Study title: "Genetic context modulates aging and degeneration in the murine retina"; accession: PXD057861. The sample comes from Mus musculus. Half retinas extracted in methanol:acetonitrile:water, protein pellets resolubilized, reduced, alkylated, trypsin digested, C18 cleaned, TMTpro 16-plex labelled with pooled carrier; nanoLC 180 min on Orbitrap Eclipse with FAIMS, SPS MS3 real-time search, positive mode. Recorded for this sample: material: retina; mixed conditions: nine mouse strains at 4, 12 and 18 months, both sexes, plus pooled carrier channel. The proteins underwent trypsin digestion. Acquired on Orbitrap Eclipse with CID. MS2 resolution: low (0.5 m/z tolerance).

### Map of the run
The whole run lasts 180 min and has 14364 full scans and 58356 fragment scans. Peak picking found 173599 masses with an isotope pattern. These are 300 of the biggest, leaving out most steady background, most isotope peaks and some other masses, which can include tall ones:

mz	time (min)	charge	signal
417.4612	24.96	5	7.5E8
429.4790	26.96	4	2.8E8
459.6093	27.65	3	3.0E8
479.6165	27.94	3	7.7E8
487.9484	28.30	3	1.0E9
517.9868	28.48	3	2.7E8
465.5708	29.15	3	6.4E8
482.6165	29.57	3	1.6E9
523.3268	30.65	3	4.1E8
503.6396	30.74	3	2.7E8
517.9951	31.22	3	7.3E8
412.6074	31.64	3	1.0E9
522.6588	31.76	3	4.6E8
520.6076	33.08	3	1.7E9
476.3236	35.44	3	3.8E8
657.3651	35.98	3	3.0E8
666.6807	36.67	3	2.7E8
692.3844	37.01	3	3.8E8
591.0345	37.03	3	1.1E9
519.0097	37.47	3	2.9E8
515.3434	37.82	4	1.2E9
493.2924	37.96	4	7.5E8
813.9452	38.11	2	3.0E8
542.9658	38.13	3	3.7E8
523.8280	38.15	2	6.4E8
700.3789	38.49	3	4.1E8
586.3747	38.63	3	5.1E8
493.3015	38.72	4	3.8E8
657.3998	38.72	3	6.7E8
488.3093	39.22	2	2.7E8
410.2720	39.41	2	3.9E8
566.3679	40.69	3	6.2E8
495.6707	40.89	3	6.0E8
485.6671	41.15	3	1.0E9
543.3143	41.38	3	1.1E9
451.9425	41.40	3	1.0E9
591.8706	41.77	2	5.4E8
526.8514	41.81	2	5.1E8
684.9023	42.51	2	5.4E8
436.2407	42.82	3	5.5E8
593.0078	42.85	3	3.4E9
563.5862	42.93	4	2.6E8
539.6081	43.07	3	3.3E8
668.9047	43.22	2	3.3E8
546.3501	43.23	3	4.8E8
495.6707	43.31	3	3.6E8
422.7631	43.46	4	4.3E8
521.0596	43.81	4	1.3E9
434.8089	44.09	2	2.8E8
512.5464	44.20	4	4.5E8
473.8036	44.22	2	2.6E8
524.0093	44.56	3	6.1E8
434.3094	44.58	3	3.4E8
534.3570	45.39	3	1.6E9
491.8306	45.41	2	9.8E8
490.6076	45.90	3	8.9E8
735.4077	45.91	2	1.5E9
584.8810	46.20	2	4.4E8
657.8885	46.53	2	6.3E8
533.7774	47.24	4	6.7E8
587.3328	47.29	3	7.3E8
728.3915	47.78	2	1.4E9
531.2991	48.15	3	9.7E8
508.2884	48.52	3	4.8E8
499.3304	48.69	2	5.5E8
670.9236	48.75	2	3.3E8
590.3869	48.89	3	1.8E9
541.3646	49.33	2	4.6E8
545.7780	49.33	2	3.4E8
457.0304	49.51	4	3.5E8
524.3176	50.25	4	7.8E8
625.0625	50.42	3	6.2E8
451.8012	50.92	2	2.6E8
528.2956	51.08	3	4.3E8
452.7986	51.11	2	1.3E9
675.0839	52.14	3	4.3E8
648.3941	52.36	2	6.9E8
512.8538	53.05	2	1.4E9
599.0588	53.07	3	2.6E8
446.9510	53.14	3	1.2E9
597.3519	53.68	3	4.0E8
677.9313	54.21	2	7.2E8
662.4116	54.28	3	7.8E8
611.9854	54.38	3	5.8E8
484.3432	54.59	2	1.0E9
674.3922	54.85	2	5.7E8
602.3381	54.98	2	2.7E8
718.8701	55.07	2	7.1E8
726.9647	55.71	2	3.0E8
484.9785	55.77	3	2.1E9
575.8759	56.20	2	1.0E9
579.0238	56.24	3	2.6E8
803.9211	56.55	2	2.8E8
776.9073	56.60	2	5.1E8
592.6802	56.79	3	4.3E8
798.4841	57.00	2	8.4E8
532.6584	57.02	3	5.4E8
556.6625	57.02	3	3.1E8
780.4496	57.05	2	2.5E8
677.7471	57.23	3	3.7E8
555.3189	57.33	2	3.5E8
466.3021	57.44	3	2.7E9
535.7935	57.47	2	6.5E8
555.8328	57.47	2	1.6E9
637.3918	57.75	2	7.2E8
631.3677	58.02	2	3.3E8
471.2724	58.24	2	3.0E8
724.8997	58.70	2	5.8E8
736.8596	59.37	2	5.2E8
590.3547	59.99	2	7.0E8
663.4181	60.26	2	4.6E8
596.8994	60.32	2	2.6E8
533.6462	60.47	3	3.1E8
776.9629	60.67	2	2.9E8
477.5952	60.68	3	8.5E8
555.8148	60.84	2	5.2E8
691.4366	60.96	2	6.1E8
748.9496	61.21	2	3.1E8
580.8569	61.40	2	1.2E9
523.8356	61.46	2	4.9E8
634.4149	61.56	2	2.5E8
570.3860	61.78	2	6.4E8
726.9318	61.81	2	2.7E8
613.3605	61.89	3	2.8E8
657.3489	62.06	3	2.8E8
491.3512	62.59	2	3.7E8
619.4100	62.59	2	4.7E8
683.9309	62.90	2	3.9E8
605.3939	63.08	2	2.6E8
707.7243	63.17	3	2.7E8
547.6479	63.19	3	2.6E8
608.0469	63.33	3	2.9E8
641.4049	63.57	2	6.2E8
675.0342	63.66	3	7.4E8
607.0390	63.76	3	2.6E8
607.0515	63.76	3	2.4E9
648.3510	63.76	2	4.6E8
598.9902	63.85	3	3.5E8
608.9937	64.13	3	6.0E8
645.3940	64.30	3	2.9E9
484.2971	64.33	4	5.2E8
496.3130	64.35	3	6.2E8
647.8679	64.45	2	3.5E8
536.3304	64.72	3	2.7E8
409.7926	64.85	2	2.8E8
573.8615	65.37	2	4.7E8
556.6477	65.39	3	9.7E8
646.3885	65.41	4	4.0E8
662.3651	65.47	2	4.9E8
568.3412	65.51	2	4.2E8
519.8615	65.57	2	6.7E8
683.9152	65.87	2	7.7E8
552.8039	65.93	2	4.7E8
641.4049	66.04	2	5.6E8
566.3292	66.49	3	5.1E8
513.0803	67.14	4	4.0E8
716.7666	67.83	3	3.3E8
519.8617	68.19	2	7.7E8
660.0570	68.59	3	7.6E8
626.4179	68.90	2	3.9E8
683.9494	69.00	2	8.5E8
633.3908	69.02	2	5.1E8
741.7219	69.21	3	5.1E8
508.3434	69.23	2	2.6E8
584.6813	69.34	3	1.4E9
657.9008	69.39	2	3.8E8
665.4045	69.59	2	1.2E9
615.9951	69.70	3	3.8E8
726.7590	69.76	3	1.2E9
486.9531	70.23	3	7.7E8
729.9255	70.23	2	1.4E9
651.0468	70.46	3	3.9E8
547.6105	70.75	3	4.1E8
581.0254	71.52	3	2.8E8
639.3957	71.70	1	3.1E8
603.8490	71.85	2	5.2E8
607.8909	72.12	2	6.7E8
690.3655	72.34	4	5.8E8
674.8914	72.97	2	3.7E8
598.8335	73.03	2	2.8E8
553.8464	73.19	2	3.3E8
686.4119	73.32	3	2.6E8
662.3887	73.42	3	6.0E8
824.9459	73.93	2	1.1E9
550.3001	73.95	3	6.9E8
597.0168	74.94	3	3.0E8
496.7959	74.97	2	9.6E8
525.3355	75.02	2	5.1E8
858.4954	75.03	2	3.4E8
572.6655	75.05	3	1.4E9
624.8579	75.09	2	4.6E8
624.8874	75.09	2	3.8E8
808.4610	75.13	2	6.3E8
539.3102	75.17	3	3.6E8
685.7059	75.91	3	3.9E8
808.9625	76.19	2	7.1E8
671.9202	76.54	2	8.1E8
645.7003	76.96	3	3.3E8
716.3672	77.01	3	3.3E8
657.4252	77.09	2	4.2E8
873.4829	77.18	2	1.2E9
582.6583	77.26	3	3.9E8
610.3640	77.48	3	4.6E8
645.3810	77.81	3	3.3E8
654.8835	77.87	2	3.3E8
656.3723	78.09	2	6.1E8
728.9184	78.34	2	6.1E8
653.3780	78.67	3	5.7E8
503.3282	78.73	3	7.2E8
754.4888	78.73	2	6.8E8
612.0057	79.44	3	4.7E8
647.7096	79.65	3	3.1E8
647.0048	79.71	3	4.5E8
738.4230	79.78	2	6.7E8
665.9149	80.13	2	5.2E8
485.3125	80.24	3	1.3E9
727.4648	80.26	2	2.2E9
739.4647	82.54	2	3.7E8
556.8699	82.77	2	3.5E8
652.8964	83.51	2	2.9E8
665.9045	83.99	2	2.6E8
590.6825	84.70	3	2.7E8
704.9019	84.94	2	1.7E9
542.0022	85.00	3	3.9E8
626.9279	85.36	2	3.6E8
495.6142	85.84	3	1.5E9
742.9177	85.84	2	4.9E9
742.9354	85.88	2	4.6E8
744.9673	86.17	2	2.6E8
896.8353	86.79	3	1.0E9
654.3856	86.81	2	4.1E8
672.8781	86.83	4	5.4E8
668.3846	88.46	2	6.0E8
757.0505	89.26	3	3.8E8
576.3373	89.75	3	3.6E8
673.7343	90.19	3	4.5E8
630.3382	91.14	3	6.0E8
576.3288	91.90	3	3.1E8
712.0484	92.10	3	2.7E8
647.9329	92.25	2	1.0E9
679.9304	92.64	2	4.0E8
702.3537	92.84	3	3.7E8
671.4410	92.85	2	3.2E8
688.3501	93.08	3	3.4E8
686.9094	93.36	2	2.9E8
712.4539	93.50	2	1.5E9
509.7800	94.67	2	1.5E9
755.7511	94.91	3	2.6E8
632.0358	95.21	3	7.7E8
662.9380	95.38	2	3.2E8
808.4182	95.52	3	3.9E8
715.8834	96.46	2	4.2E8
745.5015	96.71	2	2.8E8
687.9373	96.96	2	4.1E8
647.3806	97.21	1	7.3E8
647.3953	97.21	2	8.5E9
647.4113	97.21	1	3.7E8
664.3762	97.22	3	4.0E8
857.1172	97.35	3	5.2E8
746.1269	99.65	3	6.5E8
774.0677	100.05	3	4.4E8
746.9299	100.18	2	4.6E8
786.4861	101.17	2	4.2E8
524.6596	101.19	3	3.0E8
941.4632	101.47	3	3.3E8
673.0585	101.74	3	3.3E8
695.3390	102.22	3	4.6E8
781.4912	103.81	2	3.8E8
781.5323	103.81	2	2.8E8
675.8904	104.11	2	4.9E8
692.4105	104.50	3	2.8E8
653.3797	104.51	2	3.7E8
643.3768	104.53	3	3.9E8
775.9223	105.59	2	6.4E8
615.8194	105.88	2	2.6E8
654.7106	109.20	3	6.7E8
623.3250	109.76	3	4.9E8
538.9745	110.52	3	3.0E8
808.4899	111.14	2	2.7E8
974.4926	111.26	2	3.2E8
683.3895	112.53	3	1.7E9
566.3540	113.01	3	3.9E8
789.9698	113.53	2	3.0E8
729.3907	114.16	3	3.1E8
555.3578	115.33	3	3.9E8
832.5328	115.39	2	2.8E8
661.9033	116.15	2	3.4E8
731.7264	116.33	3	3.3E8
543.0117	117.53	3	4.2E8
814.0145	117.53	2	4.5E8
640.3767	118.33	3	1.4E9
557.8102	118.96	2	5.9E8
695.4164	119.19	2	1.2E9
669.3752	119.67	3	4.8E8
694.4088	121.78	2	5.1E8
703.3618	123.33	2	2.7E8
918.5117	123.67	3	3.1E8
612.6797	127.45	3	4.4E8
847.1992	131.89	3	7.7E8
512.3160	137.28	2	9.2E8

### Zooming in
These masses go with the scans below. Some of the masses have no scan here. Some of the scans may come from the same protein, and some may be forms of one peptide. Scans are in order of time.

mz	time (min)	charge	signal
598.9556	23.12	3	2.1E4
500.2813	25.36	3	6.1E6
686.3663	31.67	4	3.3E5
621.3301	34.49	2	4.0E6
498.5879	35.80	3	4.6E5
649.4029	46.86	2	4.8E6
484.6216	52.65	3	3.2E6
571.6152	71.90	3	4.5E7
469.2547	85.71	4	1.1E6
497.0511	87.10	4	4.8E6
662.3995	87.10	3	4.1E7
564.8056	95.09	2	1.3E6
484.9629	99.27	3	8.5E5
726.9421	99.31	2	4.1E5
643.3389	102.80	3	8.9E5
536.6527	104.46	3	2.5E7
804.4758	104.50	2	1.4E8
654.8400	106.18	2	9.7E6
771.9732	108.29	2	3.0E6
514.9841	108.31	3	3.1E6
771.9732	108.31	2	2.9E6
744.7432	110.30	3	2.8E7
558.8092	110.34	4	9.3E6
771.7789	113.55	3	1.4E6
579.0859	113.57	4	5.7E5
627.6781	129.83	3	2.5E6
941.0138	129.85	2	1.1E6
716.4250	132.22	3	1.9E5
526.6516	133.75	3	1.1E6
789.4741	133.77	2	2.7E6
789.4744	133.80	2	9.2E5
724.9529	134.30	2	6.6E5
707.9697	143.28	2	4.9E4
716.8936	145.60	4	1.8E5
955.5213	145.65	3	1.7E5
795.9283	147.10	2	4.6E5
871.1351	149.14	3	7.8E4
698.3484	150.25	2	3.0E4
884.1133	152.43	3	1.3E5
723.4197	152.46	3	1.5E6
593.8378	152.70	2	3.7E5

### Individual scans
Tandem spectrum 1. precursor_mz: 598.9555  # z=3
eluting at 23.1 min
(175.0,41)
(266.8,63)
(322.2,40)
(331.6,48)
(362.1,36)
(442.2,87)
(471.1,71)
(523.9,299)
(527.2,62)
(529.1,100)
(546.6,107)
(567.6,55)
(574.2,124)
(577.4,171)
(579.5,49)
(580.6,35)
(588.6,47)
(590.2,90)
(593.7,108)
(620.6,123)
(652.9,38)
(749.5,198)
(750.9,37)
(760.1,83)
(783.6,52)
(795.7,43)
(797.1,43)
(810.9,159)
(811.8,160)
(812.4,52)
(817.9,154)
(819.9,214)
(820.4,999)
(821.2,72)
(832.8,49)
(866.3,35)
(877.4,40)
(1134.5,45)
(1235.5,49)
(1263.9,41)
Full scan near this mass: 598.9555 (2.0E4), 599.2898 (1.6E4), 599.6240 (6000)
Match: (+304.21)-GEEEAGQEEGGSRR 99%
Protein: E3 ubiquitin-protein ligase HUWE1 (Huwe1, Q7TMY8)
Peak labels: 820.4 [b5] | 523.9 [y10²⁺] | 749.5 [b4] | 810.9 [b13²⁺] | 620.6 [b3] | 821.2 [b5 iso1] | 266.8 [y5²⁺] | 579.5 [y11-H2O²⁺] | 588.6 [y11²⁺] | 1134.5 [b8] | 877.4 [b6] | 652.9 [y12²⁺]

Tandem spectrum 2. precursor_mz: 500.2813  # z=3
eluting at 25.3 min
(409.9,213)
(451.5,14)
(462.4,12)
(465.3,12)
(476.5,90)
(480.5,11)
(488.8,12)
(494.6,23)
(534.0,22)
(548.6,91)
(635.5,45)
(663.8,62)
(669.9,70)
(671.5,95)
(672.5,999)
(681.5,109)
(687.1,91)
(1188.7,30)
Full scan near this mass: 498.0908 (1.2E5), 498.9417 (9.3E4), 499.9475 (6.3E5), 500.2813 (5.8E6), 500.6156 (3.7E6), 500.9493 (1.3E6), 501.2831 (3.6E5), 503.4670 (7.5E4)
Match: (+304.21)-C(+57.02)SENRPK(+304.21) 98%
Protein: High mobility group protein B2 (Hmgb2, P30681)
Peak labels: 409.9 [y4²⁺] | 681.5 [b3] | 548.6 [y2] | 476.5 [b5²⁺] | 494.6 [precursor-H2O³⁺] | 451.5 [y1] | 465.3 [b1]

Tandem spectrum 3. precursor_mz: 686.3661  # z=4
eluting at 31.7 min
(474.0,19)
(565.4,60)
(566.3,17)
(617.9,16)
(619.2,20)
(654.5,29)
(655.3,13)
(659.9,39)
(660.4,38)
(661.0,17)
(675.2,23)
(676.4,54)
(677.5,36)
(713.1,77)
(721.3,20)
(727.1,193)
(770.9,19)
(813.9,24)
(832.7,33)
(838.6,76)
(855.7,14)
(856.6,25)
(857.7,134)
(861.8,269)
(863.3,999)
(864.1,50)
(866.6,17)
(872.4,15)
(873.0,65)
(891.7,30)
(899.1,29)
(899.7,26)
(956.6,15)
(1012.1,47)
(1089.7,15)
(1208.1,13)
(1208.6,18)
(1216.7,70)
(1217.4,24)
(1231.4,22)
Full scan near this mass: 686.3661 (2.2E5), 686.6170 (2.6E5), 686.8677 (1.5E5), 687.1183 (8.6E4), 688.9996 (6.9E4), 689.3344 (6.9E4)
Match: (+304.21)-QNENRPC(+57.02)DTK(+304.21)PNDNK(+304.21) 90%
Protein: Nipped-B-like protein (Nipbl, Q6KCD5)
Peak labels: 727.1 [b13³⁺ or y13-H2O³⁺] | 713.1 [y7²⁺] | 565.4 [y2] | 676.4 [b3] | 659.9 [b8²⁺] | 891.7 [y5] | 899.1 [y10²⁺] | 566.3 [y2 iso1]

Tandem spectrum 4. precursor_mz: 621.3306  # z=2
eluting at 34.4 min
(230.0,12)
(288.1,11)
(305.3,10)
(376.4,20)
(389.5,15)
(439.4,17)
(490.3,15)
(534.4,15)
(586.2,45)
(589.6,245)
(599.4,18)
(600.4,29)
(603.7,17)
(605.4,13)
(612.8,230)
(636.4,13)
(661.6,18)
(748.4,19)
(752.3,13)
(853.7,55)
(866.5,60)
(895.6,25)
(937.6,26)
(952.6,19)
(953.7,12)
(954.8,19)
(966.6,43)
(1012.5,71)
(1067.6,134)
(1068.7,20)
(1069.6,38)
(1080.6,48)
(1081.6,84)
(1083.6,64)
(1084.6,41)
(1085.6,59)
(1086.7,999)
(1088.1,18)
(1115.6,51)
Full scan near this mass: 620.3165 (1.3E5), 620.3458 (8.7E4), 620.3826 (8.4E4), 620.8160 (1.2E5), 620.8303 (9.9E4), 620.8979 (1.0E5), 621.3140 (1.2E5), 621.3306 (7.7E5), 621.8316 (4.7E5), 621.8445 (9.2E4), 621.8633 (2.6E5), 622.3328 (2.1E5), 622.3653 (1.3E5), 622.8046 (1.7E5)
Match: (+304.21)-ANGNSFATR 99%
Protein: Small ribosomal subunit protein eS4 (Rps4x, P62702)
Peak labels: 1067.6 [b8] | 866.5 [y8] | 966.6 [b7] | 895.6 [b6] | 1068.7 [b8 iso1] | 376.4 [b1] | 748.4 [b5]

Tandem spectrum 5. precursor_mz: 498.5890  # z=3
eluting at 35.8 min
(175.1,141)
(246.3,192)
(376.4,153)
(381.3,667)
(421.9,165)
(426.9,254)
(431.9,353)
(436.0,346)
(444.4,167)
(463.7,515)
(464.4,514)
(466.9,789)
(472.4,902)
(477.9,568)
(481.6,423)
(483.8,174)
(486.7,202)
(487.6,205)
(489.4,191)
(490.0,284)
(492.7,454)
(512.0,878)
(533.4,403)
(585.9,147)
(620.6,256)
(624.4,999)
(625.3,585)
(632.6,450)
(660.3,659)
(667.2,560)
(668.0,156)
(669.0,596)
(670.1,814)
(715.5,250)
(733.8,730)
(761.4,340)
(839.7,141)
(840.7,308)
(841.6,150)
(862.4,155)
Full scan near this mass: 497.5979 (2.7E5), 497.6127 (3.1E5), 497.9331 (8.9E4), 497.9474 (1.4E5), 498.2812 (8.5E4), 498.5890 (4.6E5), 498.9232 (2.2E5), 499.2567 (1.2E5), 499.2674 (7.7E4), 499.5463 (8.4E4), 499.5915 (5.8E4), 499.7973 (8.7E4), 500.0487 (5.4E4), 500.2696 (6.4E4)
Match: (+304.21)-VEVTHC(+57.02)GTMR 99%
Protein: Protein argonaute-3 (Ago3, Q8CJF9)
Peak labels: 624.4 [y5] | 381.3 [y6²⁺] | 660.3 [b9²⁺] | 464.4 [y4] | 492.7 [precursor-H2O³⁺] | 632.6 [b3] | 481.6 [y8²⁺] | 533.4 [b2] | 431.9 [y7²⁺] | 436.0 [b5²⁺] | 761.4 [y6] | 426.9 [b5-H2O²⁺] | 715.5 [b4-H2O] | 862.4 [y7] | 376.4 [a1] | 585.9 [b8-H2O²⁺] | 175.1 [y1]

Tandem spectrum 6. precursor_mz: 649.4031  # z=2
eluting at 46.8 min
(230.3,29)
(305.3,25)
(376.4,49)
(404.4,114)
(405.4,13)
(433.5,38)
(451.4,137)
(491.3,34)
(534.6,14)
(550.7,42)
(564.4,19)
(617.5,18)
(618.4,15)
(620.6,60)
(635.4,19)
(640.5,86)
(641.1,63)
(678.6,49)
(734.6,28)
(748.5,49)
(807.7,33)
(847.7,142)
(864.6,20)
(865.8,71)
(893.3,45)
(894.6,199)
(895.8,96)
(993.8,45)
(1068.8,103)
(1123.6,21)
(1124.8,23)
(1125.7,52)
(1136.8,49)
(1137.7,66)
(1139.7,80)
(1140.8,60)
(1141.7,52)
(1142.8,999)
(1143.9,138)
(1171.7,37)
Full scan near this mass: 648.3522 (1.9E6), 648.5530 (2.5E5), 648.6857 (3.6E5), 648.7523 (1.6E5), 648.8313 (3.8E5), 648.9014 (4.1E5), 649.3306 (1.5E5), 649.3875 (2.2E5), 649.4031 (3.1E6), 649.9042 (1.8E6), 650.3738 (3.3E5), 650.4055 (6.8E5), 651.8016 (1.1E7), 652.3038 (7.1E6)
Match: (+304.21)-EGSVAVK(+304.21) 45%; alternatively (+304.21)-GADSIVK(+304.21) 10%
The evidence is split between these peptides.
Protein: Unconventional myosin-Ia (Myo1a, O88329), if the peptide is right
Peak labels (top candidate): 847.7 [b6] | 451.4 [y1] | 404.4 [y5²⁺] | 640.5 [precursor-H2O²⁺] | 748.5 [b5] | 433.5 [y1-H2O] | 491.3 [b2] | 807.7 [y5]

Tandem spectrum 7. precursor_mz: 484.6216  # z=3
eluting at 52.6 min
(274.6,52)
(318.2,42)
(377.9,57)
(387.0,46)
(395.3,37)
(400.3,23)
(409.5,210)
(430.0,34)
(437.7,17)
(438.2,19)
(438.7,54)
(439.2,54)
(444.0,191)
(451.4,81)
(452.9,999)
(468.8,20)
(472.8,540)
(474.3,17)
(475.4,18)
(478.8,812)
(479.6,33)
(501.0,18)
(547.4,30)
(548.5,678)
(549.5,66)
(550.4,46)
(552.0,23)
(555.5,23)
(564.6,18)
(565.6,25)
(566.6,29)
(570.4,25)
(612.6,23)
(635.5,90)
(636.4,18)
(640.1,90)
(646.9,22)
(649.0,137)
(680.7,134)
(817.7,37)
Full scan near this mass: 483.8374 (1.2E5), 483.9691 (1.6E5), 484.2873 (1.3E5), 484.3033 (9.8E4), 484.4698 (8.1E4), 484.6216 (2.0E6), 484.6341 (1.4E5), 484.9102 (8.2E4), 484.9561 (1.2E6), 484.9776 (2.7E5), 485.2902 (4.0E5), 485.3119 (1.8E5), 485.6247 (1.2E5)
Match: (+304.21)-FIDHSPK(+304.21) 98%
Protein: NADH dehydrogenase [ubiquinone] 1 beta subcomplex subunit 5, mitochondrial (Ndufb5, Q9CQH3)
Peak labels: 452.9 [b5²⁺] | 478.8 [precursor-H2O³⁺] | 548.5 [y2] | 409.5 [b4²⁺] | 444.0 [b5-H2O²⁺] | 680.7 [b3] | 635.5 [y3] | 451.4 [y1] | 549.5 [y2 iso1] | 387.0 [y4²⁺] | 817.7 [b4] | 547.4 [b2-H2O] | 565.6 [b2] | 636.4 [y3 iso1]

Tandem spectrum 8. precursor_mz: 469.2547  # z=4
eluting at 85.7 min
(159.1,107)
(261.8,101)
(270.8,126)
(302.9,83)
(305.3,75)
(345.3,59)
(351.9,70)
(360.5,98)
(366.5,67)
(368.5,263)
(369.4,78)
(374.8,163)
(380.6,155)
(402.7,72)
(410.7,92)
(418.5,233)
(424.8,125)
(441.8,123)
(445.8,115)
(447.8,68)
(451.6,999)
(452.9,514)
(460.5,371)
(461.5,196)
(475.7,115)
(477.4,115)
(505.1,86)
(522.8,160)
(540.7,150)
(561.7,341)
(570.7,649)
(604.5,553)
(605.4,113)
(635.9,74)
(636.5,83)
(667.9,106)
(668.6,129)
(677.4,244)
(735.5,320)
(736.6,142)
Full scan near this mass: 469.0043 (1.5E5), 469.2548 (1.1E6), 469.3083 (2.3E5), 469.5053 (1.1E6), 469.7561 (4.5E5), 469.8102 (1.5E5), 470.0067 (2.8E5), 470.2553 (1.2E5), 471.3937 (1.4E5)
Match: (+304.21)-LGEMWSEQSAK(+304.21) 99%
Protein: High mobility group protein B2 (Hmgb2, P30681)
Peak labels: 451.6 [y1] | 570.7 [y7²⁺] | 604.5 [b3] | 735.5 [b4] | 418.5 [b1] | 736.6 [b4 iso1] | 477.4 [y6²⁺] | 605.4 [b3 iso1] | 505.1 [b6²⁺] | 305.3 [y3²⁺] | 635.9 [y8²⁺]

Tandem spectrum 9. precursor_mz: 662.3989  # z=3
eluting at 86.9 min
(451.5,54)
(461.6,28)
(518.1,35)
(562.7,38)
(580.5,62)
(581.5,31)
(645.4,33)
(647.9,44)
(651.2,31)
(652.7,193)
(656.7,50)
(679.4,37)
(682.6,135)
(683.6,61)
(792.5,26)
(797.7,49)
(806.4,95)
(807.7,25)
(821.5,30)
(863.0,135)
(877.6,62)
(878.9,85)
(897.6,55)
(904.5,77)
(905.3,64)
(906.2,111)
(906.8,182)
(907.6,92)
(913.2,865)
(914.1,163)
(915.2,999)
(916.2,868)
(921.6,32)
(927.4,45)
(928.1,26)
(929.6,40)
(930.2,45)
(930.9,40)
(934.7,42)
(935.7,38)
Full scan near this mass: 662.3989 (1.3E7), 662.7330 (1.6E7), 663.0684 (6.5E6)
Match: (+304.21)-SSTVQNLLRPPIISR 99%
Protein: Retinoschisin (Rs1, Q9Z1L4)
Peak labels: 652.7 [b9²⁺] | 682.6 [y6] | 906.2 [b14²⁺] | 806.4 [b12²⁺] | 904.5 [b6-NH3] | 683.6 [y6 iso1] | 679.4 [b4] | 921.6 [b6]

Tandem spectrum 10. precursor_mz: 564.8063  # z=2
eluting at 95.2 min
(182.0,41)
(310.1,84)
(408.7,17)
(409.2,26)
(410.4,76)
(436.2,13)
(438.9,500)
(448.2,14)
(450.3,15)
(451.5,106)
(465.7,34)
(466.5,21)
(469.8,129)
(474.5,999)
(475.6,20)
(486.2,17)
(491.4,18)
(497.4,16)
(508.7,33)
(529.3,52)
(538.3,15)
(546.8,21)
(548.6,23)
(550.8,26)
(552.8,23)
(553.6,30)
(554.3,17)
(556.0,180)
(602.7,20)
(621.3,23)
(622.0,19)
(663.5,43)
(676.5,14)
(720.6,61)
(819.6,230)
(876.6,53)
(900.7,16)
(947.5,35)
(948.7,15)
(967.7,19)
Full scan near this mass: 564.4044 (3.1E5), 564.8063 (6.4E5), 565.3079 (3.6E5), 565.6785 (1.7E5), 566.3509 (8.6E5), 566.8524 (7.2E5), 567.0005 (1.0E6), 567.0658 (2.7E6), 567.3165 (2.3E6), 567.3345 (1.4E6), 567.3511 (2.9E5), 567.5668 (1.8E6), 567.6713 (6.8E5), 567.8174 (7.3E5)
Match: (+304.21)-MNLGVGAY 99%
Protein: Aspartate aminotransferase, mitochondrial (Got2, P05202)
Peak labels: 819.6 [b5] | 556.0 [precursor-H2O²⁺] | 310.1 [y3] | 720.6 [b4] | 876.6 [b6] | 663.5 [b3] | 182.0 [y1] | 947.5 [b7] | 409.2 [y4]

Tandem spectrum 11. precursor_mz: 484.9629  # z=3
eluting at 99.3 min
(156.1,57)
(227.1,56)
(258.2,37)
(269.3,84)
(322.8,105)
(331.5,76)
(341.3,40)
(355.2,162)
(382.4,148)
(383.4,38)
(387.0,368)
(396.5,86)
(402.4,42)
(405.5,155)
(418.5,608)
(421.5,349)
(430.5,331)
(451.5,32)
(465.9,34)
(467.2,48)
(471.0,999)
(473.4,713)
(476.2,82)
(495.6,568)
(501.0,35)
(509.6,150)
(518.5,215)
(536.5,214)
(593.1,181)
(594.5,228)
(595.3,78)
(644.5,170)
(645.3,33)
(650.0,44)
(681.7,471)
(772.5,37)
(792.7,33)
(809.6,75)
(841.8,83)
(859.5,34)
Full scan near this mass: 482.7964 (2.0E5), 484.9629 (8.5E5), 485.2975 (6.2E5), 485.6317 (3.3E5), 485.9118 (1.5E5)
Match: (+304.21)-IPEQSVLLLH 99%
Protein: Aspartate aminotransferase, mitochondrial (Got2, P05202)
Peak labels: 471.0 [b6-H2O²⁺] | 418.5 [b1] | 495.6 [y4] | 681.7 [y6] | 387.0 [b4²⁺] | 421.5 [b5-H2O²⁺] | 430.5 [b5²⁺] | 594.5 [y5] | 518.5 [y9²⁺] | 536.5 [b7²⁺] | 593.1 [b8²⁺] | 644.5 [b3] | 405.5 [y7²⁺] | 509.6 [y9-H2O²⁺] | 382.4 [y3] | 396.5 [y7-H2O²⁺] | 269.3 [y2] | 595.3 [y5 iso1] | 809.6 [y7] | 156.1 [y1] | 341.3 [y6²⁺] | 383.4 [y3 iso1] | 772.5 [b4] | 859.5 [b5]

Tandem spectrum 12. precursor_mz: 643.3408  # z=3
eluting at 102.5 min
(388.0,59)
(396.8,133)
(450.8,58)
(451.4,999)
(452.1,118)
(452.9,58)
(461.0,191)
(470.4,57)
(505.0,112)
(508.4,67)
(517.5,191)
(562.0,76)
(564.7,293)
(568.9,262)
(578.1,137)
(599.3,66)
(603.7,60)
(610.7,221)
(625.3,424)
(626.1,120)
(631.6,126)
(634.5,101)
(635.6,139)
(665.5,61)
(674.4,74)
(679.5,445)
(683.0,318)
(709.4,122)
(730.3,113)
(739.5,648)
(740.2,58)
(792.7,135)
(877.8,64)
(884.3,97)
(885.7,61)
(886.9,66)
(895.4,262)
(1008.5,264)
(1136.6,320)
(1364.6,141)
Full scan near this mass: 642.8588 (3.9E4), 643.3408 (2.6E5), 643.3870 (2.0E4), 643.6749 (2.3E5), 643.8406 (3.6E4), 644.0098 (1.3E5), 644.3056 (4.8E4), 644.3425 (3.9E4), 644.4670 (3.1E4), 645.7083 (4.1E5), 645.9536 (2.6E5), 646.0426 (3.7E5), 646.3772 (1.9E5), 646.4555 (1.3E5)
Match: YQDSSQWLQIDLK(+304.21) 99%
Protein: Retinoschisin (Rs1, Q9Z1L4)
Peak labels: 451.4 [y1] | 739.5 [b12²⁺] | 679.5 [y3] | 625.3 [b10²⁺] | 1136.6 [b9] | 683.0 [b11²⁺] | 564.7 [y2] | 1008.5 [b8] | 568.9 [b9²⁺] | 895.4 [b7] | 610.7 [y7²⁺] | 517.5 [y6²⁺] | 461.0 [y5²⁺] | 1364.6 [b11] | 792.7 [y4] | 396.8 [y4²⁺] | 709.4 [b6] | 505.0 [b8²⁺] | 508.4 [y6-H2O²⁺] | 665.5 [y8-H2O²⁺]

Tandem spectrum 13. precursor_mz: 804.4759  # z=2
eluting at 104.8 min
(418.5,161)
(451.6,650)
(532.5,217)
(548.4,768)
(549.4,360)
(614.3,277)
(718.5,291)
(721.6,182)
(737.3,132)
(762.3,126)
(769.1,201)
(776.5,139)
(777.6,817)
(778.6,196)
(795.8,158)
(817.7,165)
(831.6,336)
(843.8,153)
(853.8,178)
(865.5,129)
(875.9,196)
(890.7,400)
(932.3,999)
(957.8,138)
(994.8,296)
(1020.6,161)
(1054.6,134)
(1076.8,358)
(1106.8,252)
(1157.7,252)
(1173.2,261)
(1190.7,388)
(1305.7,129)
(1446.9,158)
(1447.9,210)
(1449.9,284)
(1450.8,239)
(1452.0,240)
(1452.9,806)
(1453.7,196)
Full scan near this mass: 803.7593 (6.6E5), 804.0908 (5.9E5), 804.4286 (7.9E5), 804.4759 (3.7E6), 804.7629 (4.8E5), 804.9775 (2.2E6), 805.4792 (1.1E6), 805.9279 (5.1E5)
Match: (+304.21)-LNWIYYK(+304.21) 99%
Protein: Retinoschisin (Rs1, Q9Z1L4)
Peak labels: 777.6 [y3] | 451.6 [y1] | 890.7 [y4] | 1190.7 [y6] | 1076.8 [y5] | 831.6 [b4] | 994.8 [b5] | 718.5 [b3] | 614.3 [y2] | 1157.7 [b6] | 532.5 [b2] | 778.6 [y3 iso1] | 418.5 [b1] | 795.8 [precursor-H2O²⁺]

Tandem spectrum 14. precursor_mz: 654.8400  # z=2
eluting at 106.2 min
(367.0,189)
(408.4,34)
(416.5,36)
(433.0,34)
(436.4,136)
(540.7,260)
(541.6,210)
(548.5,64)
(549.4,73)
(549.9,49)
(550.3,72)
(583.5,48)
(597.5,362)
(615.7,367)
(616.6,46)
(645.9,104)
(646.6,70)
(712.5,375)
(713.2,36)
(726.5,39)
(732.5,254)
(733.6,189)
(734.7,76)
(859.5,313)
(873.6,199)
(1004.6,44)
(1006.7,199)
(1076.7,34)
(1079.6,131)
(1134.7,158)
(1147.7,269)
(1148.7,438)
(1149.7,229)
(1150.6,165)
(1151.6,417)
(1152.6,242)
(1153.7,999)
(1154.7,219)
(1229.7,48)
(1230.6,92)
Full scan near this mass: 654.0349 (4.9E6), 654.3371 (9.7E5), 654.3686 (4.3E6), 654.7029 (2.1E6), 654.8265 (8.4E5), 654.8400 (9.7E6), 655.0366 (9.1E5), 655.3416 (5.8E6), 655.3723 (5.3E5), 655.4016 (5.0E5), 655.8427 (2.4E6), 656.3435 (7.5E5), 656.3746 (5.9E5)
Match: (+304.21)-MFEFFQR 99%
Protein: Cyclic nucleotide-gated channel alpha-1 (Cnga1, P29974)
Peak labels: 712.5 [b3] | 597.5 [y4] | 859.5 [b4] | 1006.7 [b5] | 873.6 [y6] | 1134.7 [b6] | 436.4 [b1] | 645.9 [precursor-H2O²⁺] | 583.5 [b2] | 726.5 [y5] | 408.4 [a1]

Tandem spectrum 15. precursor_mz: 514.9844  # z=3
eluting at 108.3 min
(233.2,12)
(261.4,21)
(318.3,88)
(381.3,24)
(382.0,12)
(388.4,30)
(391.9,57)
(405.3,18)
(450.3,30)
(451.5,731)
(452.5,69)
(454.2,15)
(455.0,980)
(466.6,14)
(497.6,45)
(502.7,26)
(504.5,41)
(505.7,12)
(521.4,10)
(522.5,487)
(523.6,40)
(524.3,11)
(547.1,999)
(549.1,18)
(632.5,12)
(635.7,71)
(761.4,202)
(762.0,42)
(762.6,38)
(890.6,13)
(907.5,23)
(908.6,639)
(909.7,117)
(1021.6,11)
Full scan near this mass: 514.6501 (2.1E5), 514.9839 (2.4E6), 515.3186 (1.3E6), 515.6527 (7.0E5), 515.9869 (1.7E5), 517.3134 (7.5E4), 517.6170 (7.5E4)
Match: (+304.21)-VDLEFLAK(+304.21) 99%
Protein: Transitional endoplasmic reticulum ATPase (Vcp, Q01853)
Peak labels: 547.1 [b7²⁺] | 455.0 [b5²⁺] | 451.5 [y1] | 908.6 [b5] | 522.5 [y2] | 761.4 [b4] | 909.7 [b5 iso1] | 318.3 [y3²⁺] | 635.7 [y3] | 452.5 [y1 iso1] | 391.9 [y4²⁺] | 523.6 [y2 iso1] | 381.3 [b4²⁺] | 632.5 [b3] | 1021.6 [b6]

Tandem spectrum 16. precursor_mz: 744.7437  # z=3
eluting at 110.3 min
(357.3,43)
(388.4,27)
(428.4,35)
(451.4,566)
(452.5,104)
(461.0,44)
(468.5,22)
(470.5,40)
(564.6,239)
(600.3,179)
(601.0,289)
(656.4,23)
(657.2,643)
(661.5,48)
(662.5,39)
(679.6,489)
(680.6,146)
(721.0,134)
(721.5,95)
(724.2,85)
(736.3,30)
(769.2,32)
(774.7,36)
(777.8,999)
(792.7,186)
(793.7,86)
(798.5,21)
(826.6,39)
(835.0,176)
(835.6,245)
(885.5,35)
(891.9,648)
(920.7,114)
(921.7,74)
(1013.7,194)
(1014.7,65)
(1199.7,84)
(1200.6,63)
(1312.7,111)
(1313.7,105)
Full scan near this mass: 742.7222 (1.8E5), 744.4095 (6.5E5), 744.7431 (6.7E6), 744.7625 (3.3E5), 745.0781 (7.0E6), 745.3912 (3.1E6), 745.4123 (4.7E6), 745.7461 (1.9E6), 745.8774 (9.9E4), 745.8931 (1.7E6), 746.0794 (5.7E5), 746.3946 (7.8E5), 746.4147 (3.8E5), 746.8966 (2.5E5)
Compared with scan 12, the neutral mass is about 304.21 Da heavier. The peaks in common include scan 12's y1, y2, y3, y4 and y5²⁺. Shifted by that mass, divided by the ion's charge: that scan's b6 to 1013.7, b7 to 1199.7, b8 to 1312.7, b8²⁺ to 657.2, b9²⁺ to 721.0.
Match: (+304.21)-YQDSSQWLQIDLK(+304.21) 99%
Protein: Retinoschisin (Rs1, Q9Z1L4)
Peak labels: 777.8 [b10²⁺] | 891.9 [b12²⁺] | 657.2 [b8²⁺] | 451.4 [y1] | 679.6 [y3] | 564.6 [y2] | 1013.7 [b6] | 792.7 [y4] | 600.3 [b7²⁺] | 835.0 [b11²⁺] | 680.6 [y3 iso1] | 721.0 [b9²⁺] | 920.7 [y5] | 1312.7 [b8] | 1313.7 [b8 iso1] | 452.5 [y1 iso1] | 793.7 [y4 iso1] | 1199.7 [b7] | 921.7 [y5 iso1] | 1014.7 [b6 iso1] | 1200.6 [b7 iso1] | 661.5 [y3-H2O] | 461.0 [y5²⁺] | 774.7 [y4-H2O] | 885.5 [b5] | 468.5 [b1] | 798.5 [b4]

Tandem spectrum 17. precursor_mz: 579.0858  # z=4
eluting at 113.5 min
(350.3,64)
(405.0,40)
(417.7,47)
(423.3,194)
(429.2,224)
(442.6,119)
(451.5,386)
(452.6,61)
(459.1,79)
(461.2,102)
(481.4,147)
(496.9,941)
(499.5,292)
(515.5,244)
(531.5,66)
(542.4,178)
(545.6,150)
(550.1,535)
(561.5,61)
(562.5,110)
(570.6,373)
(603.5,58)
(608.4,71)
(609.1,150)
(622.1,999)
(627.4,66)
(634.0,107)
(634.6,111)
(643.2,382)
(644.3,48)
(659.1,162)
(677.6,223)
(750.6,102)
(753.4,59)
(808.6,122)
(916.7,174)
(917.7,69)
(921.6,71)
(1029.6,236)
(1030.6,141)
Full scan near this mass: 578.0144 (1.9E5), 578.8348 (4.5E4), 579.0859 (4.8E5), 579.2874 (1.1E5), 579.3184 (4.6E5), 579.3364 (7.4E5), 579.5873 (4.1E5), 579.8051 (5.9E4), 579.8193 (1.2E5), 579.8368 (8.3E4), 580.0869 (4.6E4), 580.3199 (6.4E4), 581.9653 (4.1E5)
Match: (+304.21)-WFDYLWTNK(+304.21)K(+304.21) 99%
Protein: Cyclic nucleotide-gated channel alpha-1 (Cnga1, P29974) (or a close relative)
Peak labels: 550.1 [y4²⁺] | 451.5 [y1] | 643.2 [y5²⁺] | 499.5 [y3²⁺] | 515.5 [b5²⁺] | 1029.6 [b5] | 429.2 [y5³⁺] | 916.7 [b4] | 659.1 [b7²⁺] | 1030.6 [b5 iso1] | 442.6 [y2²⁺] | 634.0 [y5-H2O²⁺] | 917.7 [b4 iso1] | 452.6 [y1 iso1] | 753.4 [b3]

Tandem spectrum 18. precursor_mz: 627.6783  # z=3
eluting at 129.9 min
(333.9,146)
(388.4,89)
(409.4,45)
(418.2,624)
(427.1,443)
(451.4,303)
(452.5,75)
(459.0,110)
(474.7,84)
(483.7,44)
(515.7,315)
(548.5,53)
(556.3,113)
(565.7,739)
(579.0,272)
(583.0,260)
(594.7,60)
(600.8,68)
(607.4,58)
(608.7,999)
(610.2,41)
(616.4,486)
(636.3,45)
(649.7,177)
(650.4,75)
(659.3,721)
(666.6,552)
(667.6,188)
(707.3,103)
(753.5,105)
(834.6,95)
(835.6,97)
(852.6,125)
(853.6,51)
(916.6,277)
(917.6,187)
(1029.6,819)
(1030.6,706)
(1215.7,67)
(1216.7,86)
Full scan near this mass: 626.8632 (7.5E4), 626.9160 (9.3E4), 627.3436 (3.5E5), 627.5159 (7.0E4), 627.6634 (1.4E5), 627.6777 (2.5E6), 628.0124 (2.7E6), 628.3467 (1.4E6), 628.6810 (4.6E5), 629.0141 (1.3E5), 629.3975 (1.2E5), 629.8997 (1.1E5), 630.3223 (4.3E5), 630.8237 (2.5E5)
Relative to scan 17, the neutral mass is about 432.30 Da lighter. Recurring here: scan 17's b3, b4, b5, b5²⁺, b7²⁺ and y1. Shifted by that mass, divided by the ion's charge: that scan's y4²⁺ to 333.9 (y3²⁺ here), y5²⁺ to 427.1 (y4²⁺ here).
Match: (+304.21)-WFDYLWTNK(+304.21) 99%
Protein: Cyclic nucleotide-gated channel alpha-1 (Cnga1, P29974) (or a close relative)
Peak labels: 608.7 [b6²⁺] | 1029.6 [b5] | 659.3 [b7²⁺] | 666.6 [y3] | 427.1 [y4²⁺] | 515.7 [b5²⁺] | 451.4 [y1] | 916.6 [b4] | 667.6 [y3 iso1] | 917.6 [b4 iso1] | 333.9 [y3²⁺] | 852.6 [y4] | 459.0 [b4²⁺] | 753.5 [b3] | 835.6 [y4-NH3] | 834.6 [y4-H2O] | 452.5 [y1 iso1] | 1215.7 [b6] | 548.5 [y2-NH3] | 853.6 [y4 iso1] | 483.7 [y5²⁺]

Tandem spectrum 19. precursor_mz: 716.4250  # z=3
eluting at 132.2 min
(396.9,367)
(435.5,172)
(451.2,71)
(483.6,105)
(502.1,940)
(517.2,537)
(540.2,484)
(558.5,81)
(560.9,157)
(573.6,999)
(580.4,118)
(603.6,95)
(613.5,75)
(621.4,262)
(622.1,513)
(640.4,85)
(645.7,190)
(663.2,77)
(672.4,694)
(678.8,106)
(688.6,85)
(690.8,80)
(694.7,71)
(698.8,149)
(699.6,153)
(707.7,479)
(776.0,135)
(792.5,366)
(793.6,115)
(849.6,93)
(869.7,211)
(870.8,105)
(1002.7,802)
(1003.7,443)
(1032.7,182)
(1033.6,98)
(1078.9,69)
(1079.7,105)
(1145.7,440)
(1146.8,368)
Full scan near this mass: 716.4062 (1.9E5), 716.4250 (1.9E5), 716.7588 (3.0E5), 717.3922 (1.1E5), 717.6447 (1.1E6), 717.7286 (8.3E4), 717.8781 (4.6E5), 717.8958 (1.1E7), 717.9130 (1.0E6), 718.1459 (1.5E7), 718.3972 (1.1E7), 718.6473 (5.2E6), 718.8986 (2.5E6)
Match: (+304.21)-LD(-18.01)QLIYIPLPDEK(+304.21) 85%
Protein: Transitional endoplasmic reticulum ATPase (Vcp, Q01853)
Peak labels: 573.6 [b7²⁺] | 502.1 [y6²⁺] | 1002.7 [y6] | 517.2 [b6²⁺] | 622.1 [b8²⁺] | 1003.7 [y6 iso1] | 1145.7 [b7] | 1146.8 [b7 iso1] | 396.9 [y4²⁺] | 792.5 [y4] | 869.7 [b5] | 1032.7 [b6] | 435.5 [b5²⁺] | 580.4 [y2] | 793.6 [y4 iso1] | 678.8 [b9²⁺] | 870.8 [b5 iso1] | 1033.6 [b6 iso1] | 558.5 [y7²⁺] | 451.2 [y1]

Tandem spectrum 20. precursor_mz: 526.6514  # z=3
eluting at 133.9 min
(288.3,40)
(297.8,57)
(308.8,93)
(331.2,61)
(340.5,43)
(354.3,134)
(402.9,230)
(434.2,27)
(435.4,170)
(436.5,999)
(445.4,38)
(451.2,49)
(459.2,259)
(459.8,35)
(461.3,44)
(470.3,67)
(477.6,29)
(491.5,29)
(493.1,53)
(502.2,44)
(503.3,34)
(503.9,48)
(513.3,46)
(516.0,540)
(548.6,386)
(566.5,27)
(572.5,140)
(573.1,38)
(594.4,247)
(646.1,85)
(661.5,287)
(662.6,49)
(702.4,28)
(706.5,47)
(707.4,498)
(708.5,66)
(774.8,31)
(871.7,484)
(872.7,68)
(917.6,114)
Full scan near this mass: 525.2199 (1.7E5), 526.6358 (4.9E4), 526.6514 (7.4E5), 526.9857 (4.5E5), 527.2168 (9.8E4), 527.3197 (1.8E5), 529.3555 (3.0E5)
Match: (+304.21)-EC(+57.02)LPLIIFLR 99%
Protein: Small ribosomal subunit protein eS4 (Rps4x, P62702)
Peak labels: 436.5 [y7²⁺] | 516.0 [b6²⁺] | 707.4 [b3] | 871.7 [y7] | 548.6 [y4] | 661.5 [y5] | 459.2 [b5²⁺] | 594.4 [b2] | 402.9 [b4²⁺] | 435.4 [y3] | 572.5 [b7²⁺] | 354.3 [b3²⁺] | 917.6 [b5] | 646.1 [b8²⁺] | 872.7 [y7 iso1] | 708.5 [b3 iso1] | 331.2 [y5²⁺] | 493.1 [y8²⁺] | 662.6 [y5 iso1] | 288.3 [y2] | 573.1 [y9²⁺] | 434.2 [b1] | 566.5 [a2]

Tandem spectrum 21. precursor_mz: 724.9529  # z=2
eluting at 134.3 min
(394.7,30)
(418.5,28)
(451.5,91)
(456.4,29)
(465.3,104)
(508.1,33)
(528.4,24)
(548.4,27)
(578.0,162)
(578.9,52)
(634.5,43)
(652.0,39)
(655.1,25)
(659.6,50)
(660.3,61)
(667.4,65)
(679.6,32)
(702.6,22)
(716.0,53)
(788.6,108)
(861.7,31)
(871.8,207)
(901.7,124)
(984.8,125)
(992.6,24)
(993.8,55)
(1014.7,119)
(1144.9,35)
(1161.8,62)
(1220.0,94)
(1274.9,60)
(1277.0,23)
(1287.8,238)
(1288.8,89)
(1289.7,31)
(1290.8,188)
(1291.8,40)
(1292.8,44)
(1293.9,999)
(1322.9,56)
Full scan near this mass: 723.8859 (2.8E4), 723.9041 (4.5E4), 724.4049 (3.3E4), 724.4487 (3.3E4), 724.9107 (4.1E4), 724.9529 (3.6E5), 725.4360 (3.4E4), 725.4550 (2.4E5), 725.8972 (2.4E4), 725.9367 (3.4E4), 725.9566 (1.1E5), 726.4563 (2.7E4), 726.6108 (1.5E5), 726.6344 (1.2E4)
Against scan 20, this peptide measures about 129.04 Da lighter. Shared peaks include scan 20's y4 and y7. Moved by the same mass: that scan's b2 to 465.3 (b1 here), b5 to 788.6 (b4 here).
Match: (+304.21)-C(+57.02)LPLIIFLR 99%
Protein: Small ribosomal subunit protein eS4 (Rps4x, P62702)
Peak labels: 871.8 [y7] | 984.8 [y8] | 901.7 [b5] | 1014.7 [b6] | 788.6 [b4] | 465.3 [b1] | 1161.8 [b7] | 1274.9 [b8] | 716.0 [precursor-H2O²⁺] | 548.4 [y4]

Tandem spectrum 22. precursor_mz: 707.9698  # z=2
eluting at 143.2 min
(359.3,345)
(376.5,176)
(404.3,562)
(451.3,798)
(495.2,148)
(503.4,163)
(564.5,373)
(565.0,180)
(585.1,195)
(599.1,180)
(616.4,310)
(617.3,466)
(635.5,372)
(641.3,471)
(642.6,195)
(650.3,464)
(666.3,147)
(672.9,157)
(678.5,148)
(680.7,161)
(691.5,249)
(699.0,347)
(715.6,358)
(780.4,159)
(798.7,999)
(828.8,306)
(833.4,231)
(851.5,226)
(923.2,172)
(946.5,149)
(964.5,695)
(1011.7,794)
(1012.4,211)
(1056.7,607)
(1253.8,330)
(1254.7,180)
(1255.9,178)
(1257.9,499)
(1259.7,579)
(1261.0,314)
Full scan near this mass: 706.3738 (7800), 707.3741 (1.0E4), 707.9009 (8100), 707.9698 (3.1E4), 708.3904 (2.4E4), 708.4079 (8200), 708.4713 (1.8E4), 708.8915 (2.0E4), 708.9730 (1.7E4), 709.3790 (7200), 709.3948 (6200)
Match: (+304.21)-VVLVLIDALR 50%; alternatively (+304.21)-VVIVLIDALR 50%
I/L variants: identical fragment masses.
Protein: GPI ethanolamine phosphate transferase 3, catalytic subunit (Pigo, Q9JJI6)
Peak labels (top candidate): 1011.7 [y9] | 1056.7 [b7] | 404.3 [b1] | 715.6 [b4] | 699.0 [precursor-H2O²⁺] | 359.3 [y3] | 616.4 [b3] | 376.5 [a1] | 503.4 [b2]

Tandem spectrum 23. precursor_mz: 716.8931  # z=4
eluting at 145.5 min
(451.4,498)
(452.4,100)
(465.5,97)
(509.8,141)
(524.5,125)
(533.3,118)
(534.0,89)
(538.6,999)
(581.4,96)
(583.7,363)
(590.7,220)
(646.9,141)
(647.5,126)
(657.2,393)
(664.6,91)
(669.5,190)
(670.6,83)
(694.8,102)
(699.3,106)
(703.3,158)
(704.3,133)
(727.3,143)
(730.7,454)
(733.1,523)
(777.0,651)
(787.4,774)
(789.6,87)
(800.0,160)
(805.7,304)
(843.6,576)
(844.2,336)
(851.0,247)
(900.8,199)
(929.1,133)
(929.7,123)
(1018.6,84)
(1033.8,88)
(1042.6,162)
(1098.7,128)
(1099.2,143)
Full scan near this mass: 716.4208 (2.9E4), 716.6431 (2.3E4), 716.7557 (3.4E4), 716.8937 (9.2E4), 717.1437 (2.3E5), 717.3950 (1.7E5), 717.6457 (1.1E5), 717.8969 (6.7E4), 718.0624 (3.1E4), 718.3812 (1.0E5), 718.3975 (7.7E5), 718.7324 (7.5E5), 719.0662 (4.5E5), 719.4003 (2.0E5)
Match: (+304.21)-AVANETGAFFFLINGPEIMSK(+304.21) 99%
Protein: Transitional endoplasmic reticulum ATPase (Vcp, Q01853)
Peak labels: 538.6 [y2] | 777.0 [y11²⁺] | 843.6 [b13²⁺] | 451.4 [y1] | 730.7 [b11²⁺] | 657.2 [b10²⁺] | 851.0 [y12²⁺] | 590.7 [y8²⁺] | 900.8 [b14²⁺] | 669.5 [y3] | 929.1 [b15²⁺] | 1098.7 [b18²⁺] | 533.3 [y7²⁺] | 452.4 [y1 iso1] | 789.6 [b5] | 1018.6 [b8] | 670.6 [y3 iso1]

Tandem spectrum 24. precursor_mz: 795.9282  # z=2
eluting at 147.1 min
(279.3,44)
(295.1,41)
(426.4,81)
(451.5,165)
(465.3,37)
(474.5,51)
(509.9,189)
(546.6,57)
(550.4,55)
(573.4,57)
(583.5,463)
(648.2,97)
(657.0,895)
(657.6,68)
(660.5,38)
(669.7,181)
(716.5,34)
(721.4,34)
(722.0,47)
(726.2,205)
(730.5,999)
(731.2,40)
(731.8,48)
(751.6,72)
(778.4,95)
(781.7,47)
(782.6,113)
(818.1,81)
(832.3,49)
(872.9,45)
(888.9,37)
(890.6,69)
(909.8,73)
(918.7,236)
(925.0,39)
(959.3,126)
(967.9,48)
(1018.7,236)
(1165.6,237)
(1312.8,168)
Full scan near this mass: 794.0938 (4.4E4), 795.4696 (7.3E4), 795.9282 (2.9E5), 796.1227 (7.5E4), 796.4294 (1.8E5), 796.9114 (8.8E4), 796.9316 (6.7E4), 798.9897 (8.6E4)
Match: (+304.21)-AVANETGAFFFL 90%
Protein: Transitional endoplasmic reticulum ATPase (Vcp, Q01853)
Peak labels: 1165.6 [b9] | 1018.7 [b8] | 1312.8 [b10] | 426.4 [y3] | 890.6 [b6] | 546.6 [b3] | 573.4 [y4] | 279.3 [y2] | 660.5 [b4]

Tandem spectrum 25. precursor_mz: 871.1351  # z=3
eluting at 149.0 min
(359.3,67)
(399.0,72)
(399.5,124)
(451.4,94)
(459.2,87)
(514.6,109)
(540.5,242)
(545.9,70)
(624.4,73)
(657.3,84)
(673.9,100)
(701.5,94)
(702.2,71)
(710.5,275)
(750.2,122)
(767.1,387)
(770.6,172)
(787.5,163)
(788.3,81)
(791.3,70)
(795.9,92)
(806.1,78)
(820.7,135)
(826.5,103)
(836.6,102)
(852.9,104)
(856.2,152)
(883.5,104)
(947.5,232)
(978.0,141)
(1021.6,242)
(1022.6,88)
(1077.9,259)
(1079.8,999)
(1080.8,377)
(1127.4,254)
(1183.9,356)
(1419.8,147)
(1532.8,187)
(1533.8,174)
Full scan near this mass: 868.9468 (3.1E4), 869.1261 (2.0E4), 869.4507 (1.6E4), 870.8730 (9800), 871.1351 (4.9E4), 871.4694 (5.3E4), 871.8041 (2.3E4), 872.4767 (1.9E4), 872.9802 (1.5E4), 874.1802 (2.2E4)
Match: (+304.21)-DNLGSDDPEGDIPVLLQAVLAR 90%
Protein: Nipped-B-like protein (Nipbl, Q6KCD5)
Peak labels: 1079.8 [y10] | 767.1 [b12²⁺] | 1080.8 [y10 iso1] | 1183.9 [b20²⁺] | 710.5 [b11²⁺] | 1077.9 [b18²⁺] | 1127.4 [b19²⁺] | 540.5 [y10²⁺] | 1021.6 [b7] | 1532.8 [b12] | 1533.8 [b12 iso1] | 770.6 [y7] | 856.2 [b14-H2O²⁺] | 1419.8 [b11] | 978.0 [b16²⁺] | 701.5 [b11-H2O²⁺] | 795.9 [y15²⁺] | 1022.6 [b7 iso1] | 624.4 [b9²⁺] | 359.3 [y3]

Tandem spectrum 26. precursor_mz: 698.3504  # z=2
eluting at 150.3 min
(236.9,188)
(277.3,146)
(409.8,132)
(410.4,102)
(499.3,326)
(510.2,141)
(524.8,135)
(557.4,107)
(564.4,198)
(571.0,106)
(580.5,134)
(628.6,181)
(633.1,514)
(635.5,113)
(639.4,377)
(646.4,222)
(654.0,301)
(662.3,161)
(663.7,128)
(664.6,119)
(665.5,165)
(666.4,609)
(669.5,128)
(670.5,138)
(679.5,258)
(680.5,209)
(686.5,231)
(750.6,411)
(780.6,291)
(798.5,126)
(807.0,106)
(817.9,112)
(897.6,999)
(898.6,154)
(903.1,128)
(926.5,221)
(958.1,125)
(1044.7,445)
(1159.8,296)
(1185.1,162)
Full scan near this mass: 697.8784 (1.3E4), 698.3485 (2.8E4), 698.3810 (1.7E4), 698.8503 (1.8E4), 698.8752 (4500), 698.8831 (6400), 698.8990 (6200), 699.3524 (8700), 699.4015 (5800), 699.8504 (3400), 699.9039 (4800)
Match: (+304.21)-NLFAFFDM(+15.99)A 99%
Protein: Aspartate aminotransferase, mitochondrial (Got2, P05202)
Peak labels: 897.6 [b5] | 1044.7 [b6] | 750.6 [b4] | 499.3 [y4] | 1159.8 [b7] | 679.5 [b3] | 646.4 [y5] | 898.6 [b5 iso1]

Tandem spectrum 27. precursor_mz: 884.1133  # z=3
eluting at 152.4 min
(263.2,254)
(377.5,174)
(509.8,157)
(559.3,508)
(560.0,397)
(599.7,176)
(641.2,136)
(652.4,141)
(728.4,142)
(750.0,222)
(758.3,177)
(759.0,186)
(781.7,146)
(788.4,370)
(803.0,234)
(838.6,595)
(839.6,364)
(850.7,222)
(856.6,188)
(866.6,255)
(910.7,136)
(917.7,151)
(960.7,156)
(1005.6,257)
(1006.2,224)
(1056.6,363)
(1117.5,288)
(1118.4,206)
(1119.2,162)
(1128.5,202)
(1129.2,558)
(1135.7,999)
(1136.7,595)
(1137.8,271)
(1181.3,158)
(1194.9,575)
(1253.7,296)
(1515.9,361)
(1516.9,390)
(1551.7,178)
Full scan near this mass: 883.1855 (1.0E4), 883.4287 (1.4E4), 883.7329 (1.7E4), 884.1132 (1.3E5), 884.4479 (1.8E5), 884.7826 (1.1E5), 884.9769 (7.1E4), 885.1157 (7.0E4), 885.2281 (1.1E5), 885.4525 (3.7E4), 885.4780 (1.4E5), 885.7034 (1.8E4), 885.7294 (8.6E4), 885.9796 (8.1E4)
Match: (+304.21)-YAIGEPTVPSTLAEEFTYNPF 90%
Protein: Hydroxyacylglutathione hydrolase, mitochondrial (Hagh, Q99KB8)
Peak labels: 1135.7 [b8] | 838.6 [b5] | 1136.7 [b8 iso1] | 1194.9 [b19²⁺] | 1516.9 [y13 iso1] | 788.4 [y6] | 839.6 [b5 iso1] | 1515.9 [y13] | 1117.5 [y9] | 1005.6 [b16²⁺] | 263.2 [y2] | 803.0 [b13²⁺] | 1118.4 [y9 iso1] | 377.5 [y3] | 917.7 [y7 or b6-H2O] | 652.4 [b3] | 641.2 [y5]

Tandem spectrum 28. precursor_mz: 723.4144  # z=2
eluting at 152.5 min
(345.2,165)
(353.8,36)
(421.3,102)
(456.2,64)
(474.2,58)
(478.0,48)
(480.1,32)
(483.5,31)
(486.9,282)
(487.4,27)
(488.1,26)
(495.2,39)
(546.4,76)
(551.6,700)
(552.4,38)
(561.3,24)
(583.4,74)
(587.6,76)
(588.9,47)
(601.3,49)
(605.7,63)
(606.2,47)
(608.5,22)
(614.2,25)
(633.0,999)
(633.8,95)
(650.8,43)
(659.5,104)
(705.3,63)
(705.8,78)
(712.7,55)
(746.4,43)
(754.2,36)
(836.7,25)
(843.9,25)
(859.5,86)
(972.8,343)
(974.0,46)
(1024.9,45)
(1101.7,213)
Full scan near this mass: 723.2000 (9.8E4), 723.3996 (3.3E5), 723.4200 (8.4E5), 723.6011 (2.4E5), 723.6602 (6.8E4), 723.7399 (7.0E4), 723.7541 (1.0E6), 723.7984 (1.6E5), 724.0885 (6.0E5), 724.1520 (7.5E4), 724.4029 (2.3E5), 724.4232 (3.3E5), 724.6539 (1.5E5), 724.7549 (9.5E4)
Match: (+304.21)-GALLSLIEYY 99%
Protein: Glutamate receptor 2 (Gria2, P23819)
Peak labels: 972.8 [b7] | 1101.7 [b8] | 345.2 [y2] | 659.5 [b4] | 859.5 [b6] | 546.4 [b3] | 456.2 [y3-H2O] | 474.2 [y3] | 974.0 [b7 iso1] | 746.4 [b5]

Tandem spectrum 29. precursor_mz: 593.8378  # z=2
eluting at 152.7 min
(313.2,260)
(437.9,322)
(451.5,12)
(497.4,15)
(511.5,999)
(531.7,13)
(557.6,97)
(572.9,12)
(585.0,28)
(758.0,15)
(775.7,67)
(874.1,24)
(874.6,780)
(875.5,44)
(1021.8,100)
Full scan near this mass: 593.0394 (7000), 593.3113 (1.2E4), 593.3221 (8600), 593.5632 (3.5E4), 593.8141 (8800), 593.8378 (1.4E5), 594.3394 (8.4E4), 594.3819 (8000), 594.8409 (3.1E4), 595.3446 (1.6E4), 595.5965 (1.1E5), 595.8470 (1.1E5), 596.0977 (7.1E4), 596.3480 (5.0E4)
Match: (+304.21)-LLDEVFF 99%
Protein: Proteasome subunit alpha type-4 (Psma4, Q9R1P0)
Peak labels: 874.6 [b5] | 313.2 [y2] | 1021.8 [b6] | 775.7 [b4] | 875.5 [b5 iso1] | 585.0 [precursor-H2O²⁺]

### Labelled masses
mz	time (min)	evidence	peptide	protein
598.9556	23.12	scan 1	(+304.21)-GEEEAGQEEGGSRR	Huwe1
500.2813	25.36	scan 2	(+304.21)-C(+57.02)SENRPK(+304.21)	Hmgb2
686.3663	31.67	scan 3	(+304.21)-QNENRPC(+57.02)DTK(+304.21)PNDNK(+304.21)	Nipbl
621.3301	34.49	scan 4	(+304.21)-ANGNSFATR	Rps4x
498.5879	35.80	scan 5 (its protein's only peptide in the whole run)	(+304.21)-VEVTHC(+57.02)GTMR	Ago3 (rests on one peptide)
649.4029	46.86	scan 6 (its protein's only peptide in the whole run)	(+304.21)-EGSVAVK(+304.21) (only a guess)	Myo1a, if the peptide is right (rests on one peptide)
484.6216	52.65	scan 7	(+304.21)-FIDHSPK(+304.21)	Ndufb5
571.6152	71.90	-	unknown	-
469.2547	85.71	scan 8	(+304.21)-LGEMWSEQSAK(+304.21)	Hmgb2
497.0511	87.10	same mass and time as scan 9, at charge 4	(+304.21)-SSTVQNLLRPPIISR	Rs1
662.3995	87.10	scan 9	(+304.21)-SSTVQNLLRPPIISR	Rs1
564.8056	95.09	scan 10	(+304.21)-MNLGVGAY	Got2
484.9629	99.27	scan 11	(+304.21)-IPEQSVLLLH	Got2
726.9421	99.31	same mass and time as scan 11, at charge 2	(+304.21)-IPEQSVLLLH	Got2
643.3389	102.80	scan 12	YQDSSQWLQIDLK(+304.21)	Rs1
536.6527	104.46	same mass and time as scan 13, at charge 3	(+304.21)-LNWIYYK(+304.21)	Rs1
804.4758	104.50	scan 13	(+304.21)-LNWIYYK(+304.21)	Rs1
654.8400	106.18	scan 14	(+304.21)-MFEFFQR	Cnga1
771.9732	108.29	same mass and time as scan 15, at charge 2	(+304.21)-VDLEFLAK(+304.21)	Vcp
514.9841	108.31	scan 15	(+304.21)-VDLEFLAK(+304.21)	Vcp
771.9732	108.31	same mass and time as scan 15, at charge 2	(+304.21)-VDLEFLAK(+304.21)	Vcp
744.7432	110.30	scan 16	(+304.21)-YQDSSQWLQIDLK(+304.21)	Rs1
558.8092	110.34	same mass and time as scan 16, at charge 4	(+304.21)-YQDSSQWLQIDLK(+304.21)	Rs1
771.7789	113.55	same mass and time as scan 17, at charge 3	(+304.21)-WFDYLWTNK(+304.21)K(+304.21)	Cnga1 (or a close relative)
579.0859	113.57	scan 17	(+304.21)-WFDYLWTNK(+304.21)K(+304.21)	Cnga1 (or a close relative)
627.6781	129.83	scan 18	(+304.21)-WFDYLWTNK(+304.21)	Cnga1 (or a close relative)
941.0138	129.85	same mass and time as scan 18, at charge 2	(+304.21)-WFDYLWTNK(+304.21)	Cnga1 (or a close relative)
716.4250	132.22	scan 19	(+304.21)-LD(-18.01)QLIYIPLPDEK(+304.21)	Vcp
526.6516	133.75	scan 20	(+304.21)-EC(+57.02)LPLIIFLR	Rps4x
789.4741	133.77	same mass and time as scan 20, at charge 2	(+304.21)-EC(+57.02)LPLIIFLR	Rps4x
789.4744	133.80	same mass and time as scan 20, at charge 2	(+304.21)-EC(+57.02)LPLIIFLR	Rps4x
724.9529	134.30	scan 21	(+304.21)-C(+57.02)LPLIIFLR	Rps4x
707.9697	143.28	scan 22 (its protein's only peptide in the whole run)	(+304.21)-VVLVLIDALR (I or L uncertain)	Pigo (rests on one peptide)
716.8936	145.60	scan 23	(+304.21)-AVANETGAFFFLINGPEIMSK(+304.21)	Vcp
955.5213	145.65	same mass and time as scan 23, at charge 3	(+304.21)-AVANETGAFFFLINGPEIMSK(+304.21)	Vcp
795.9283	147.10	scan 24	(+304.21)-AVANETGAFFFL	Vcp
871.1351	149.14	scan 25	(+304.21)-DNLGSDDPEGDIPVLLQAVLAR	Nipbl
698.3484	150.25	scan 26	(+304.21)-NLFAFFDM(+15.99)A	Got2
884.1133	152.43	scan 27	(+304.21)-YAIGEPTVPSTLAEEFTYNPF	Hagh
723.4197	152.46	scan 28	(+304.21)-GALLSLIEYY	Gria2
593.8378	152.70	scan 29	(+304.21)-LLDEVFF	Psma4

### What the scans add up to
- Scans 2 and 8: 2 peptides of High mobility group protein B2 (Hmgb2, P30681). These scans cover residues 106-112 and 129-139 of its 210 residues.
- Scans 3 and 25: 2 peptides of Nipped-B-like protein (Nipbl, Q6KCD5). These scans cover residues 81-102 and 673-687 of its 2798 residues.
- Scans 4, 20 and 21: 3 peptides of Small ribosomal subunit protein eS4 (Rps4x, P62702). These scans cover residues 40-49 and 213-221 of its 263 residues.
- Scans 9, 12, 13 and 16: 3 peptides of Retinoschisin (Rs1, Q9Z1L4). These scans cover residues 116-128, 161-167 and 183-197 of its 224 residues.
- Scans 10, 11 and 26: 3 peptides of Aspartate aminotransferase, mitochondrial (Got2, P05202). These scans cover residues 60-67, 201-210 and 237-245 of its 430 residues.
- Scans 14, 17 and 18: 3 peptides of Cyclic nucleotide-gated channel alpha-1 (Cnga1, P29974). These scans cover residues 273-279 and 429-438 of its 684 residues. 2 of the peptides could also come from a close relative.
- Scans 15, 19, 23 and 24: 4 peptides of Transitional endoplasmic reticulum ATPase (Vcp, Q01853). These scans cover residues 257-277, 639-651 and 670-677 of its 806 residues.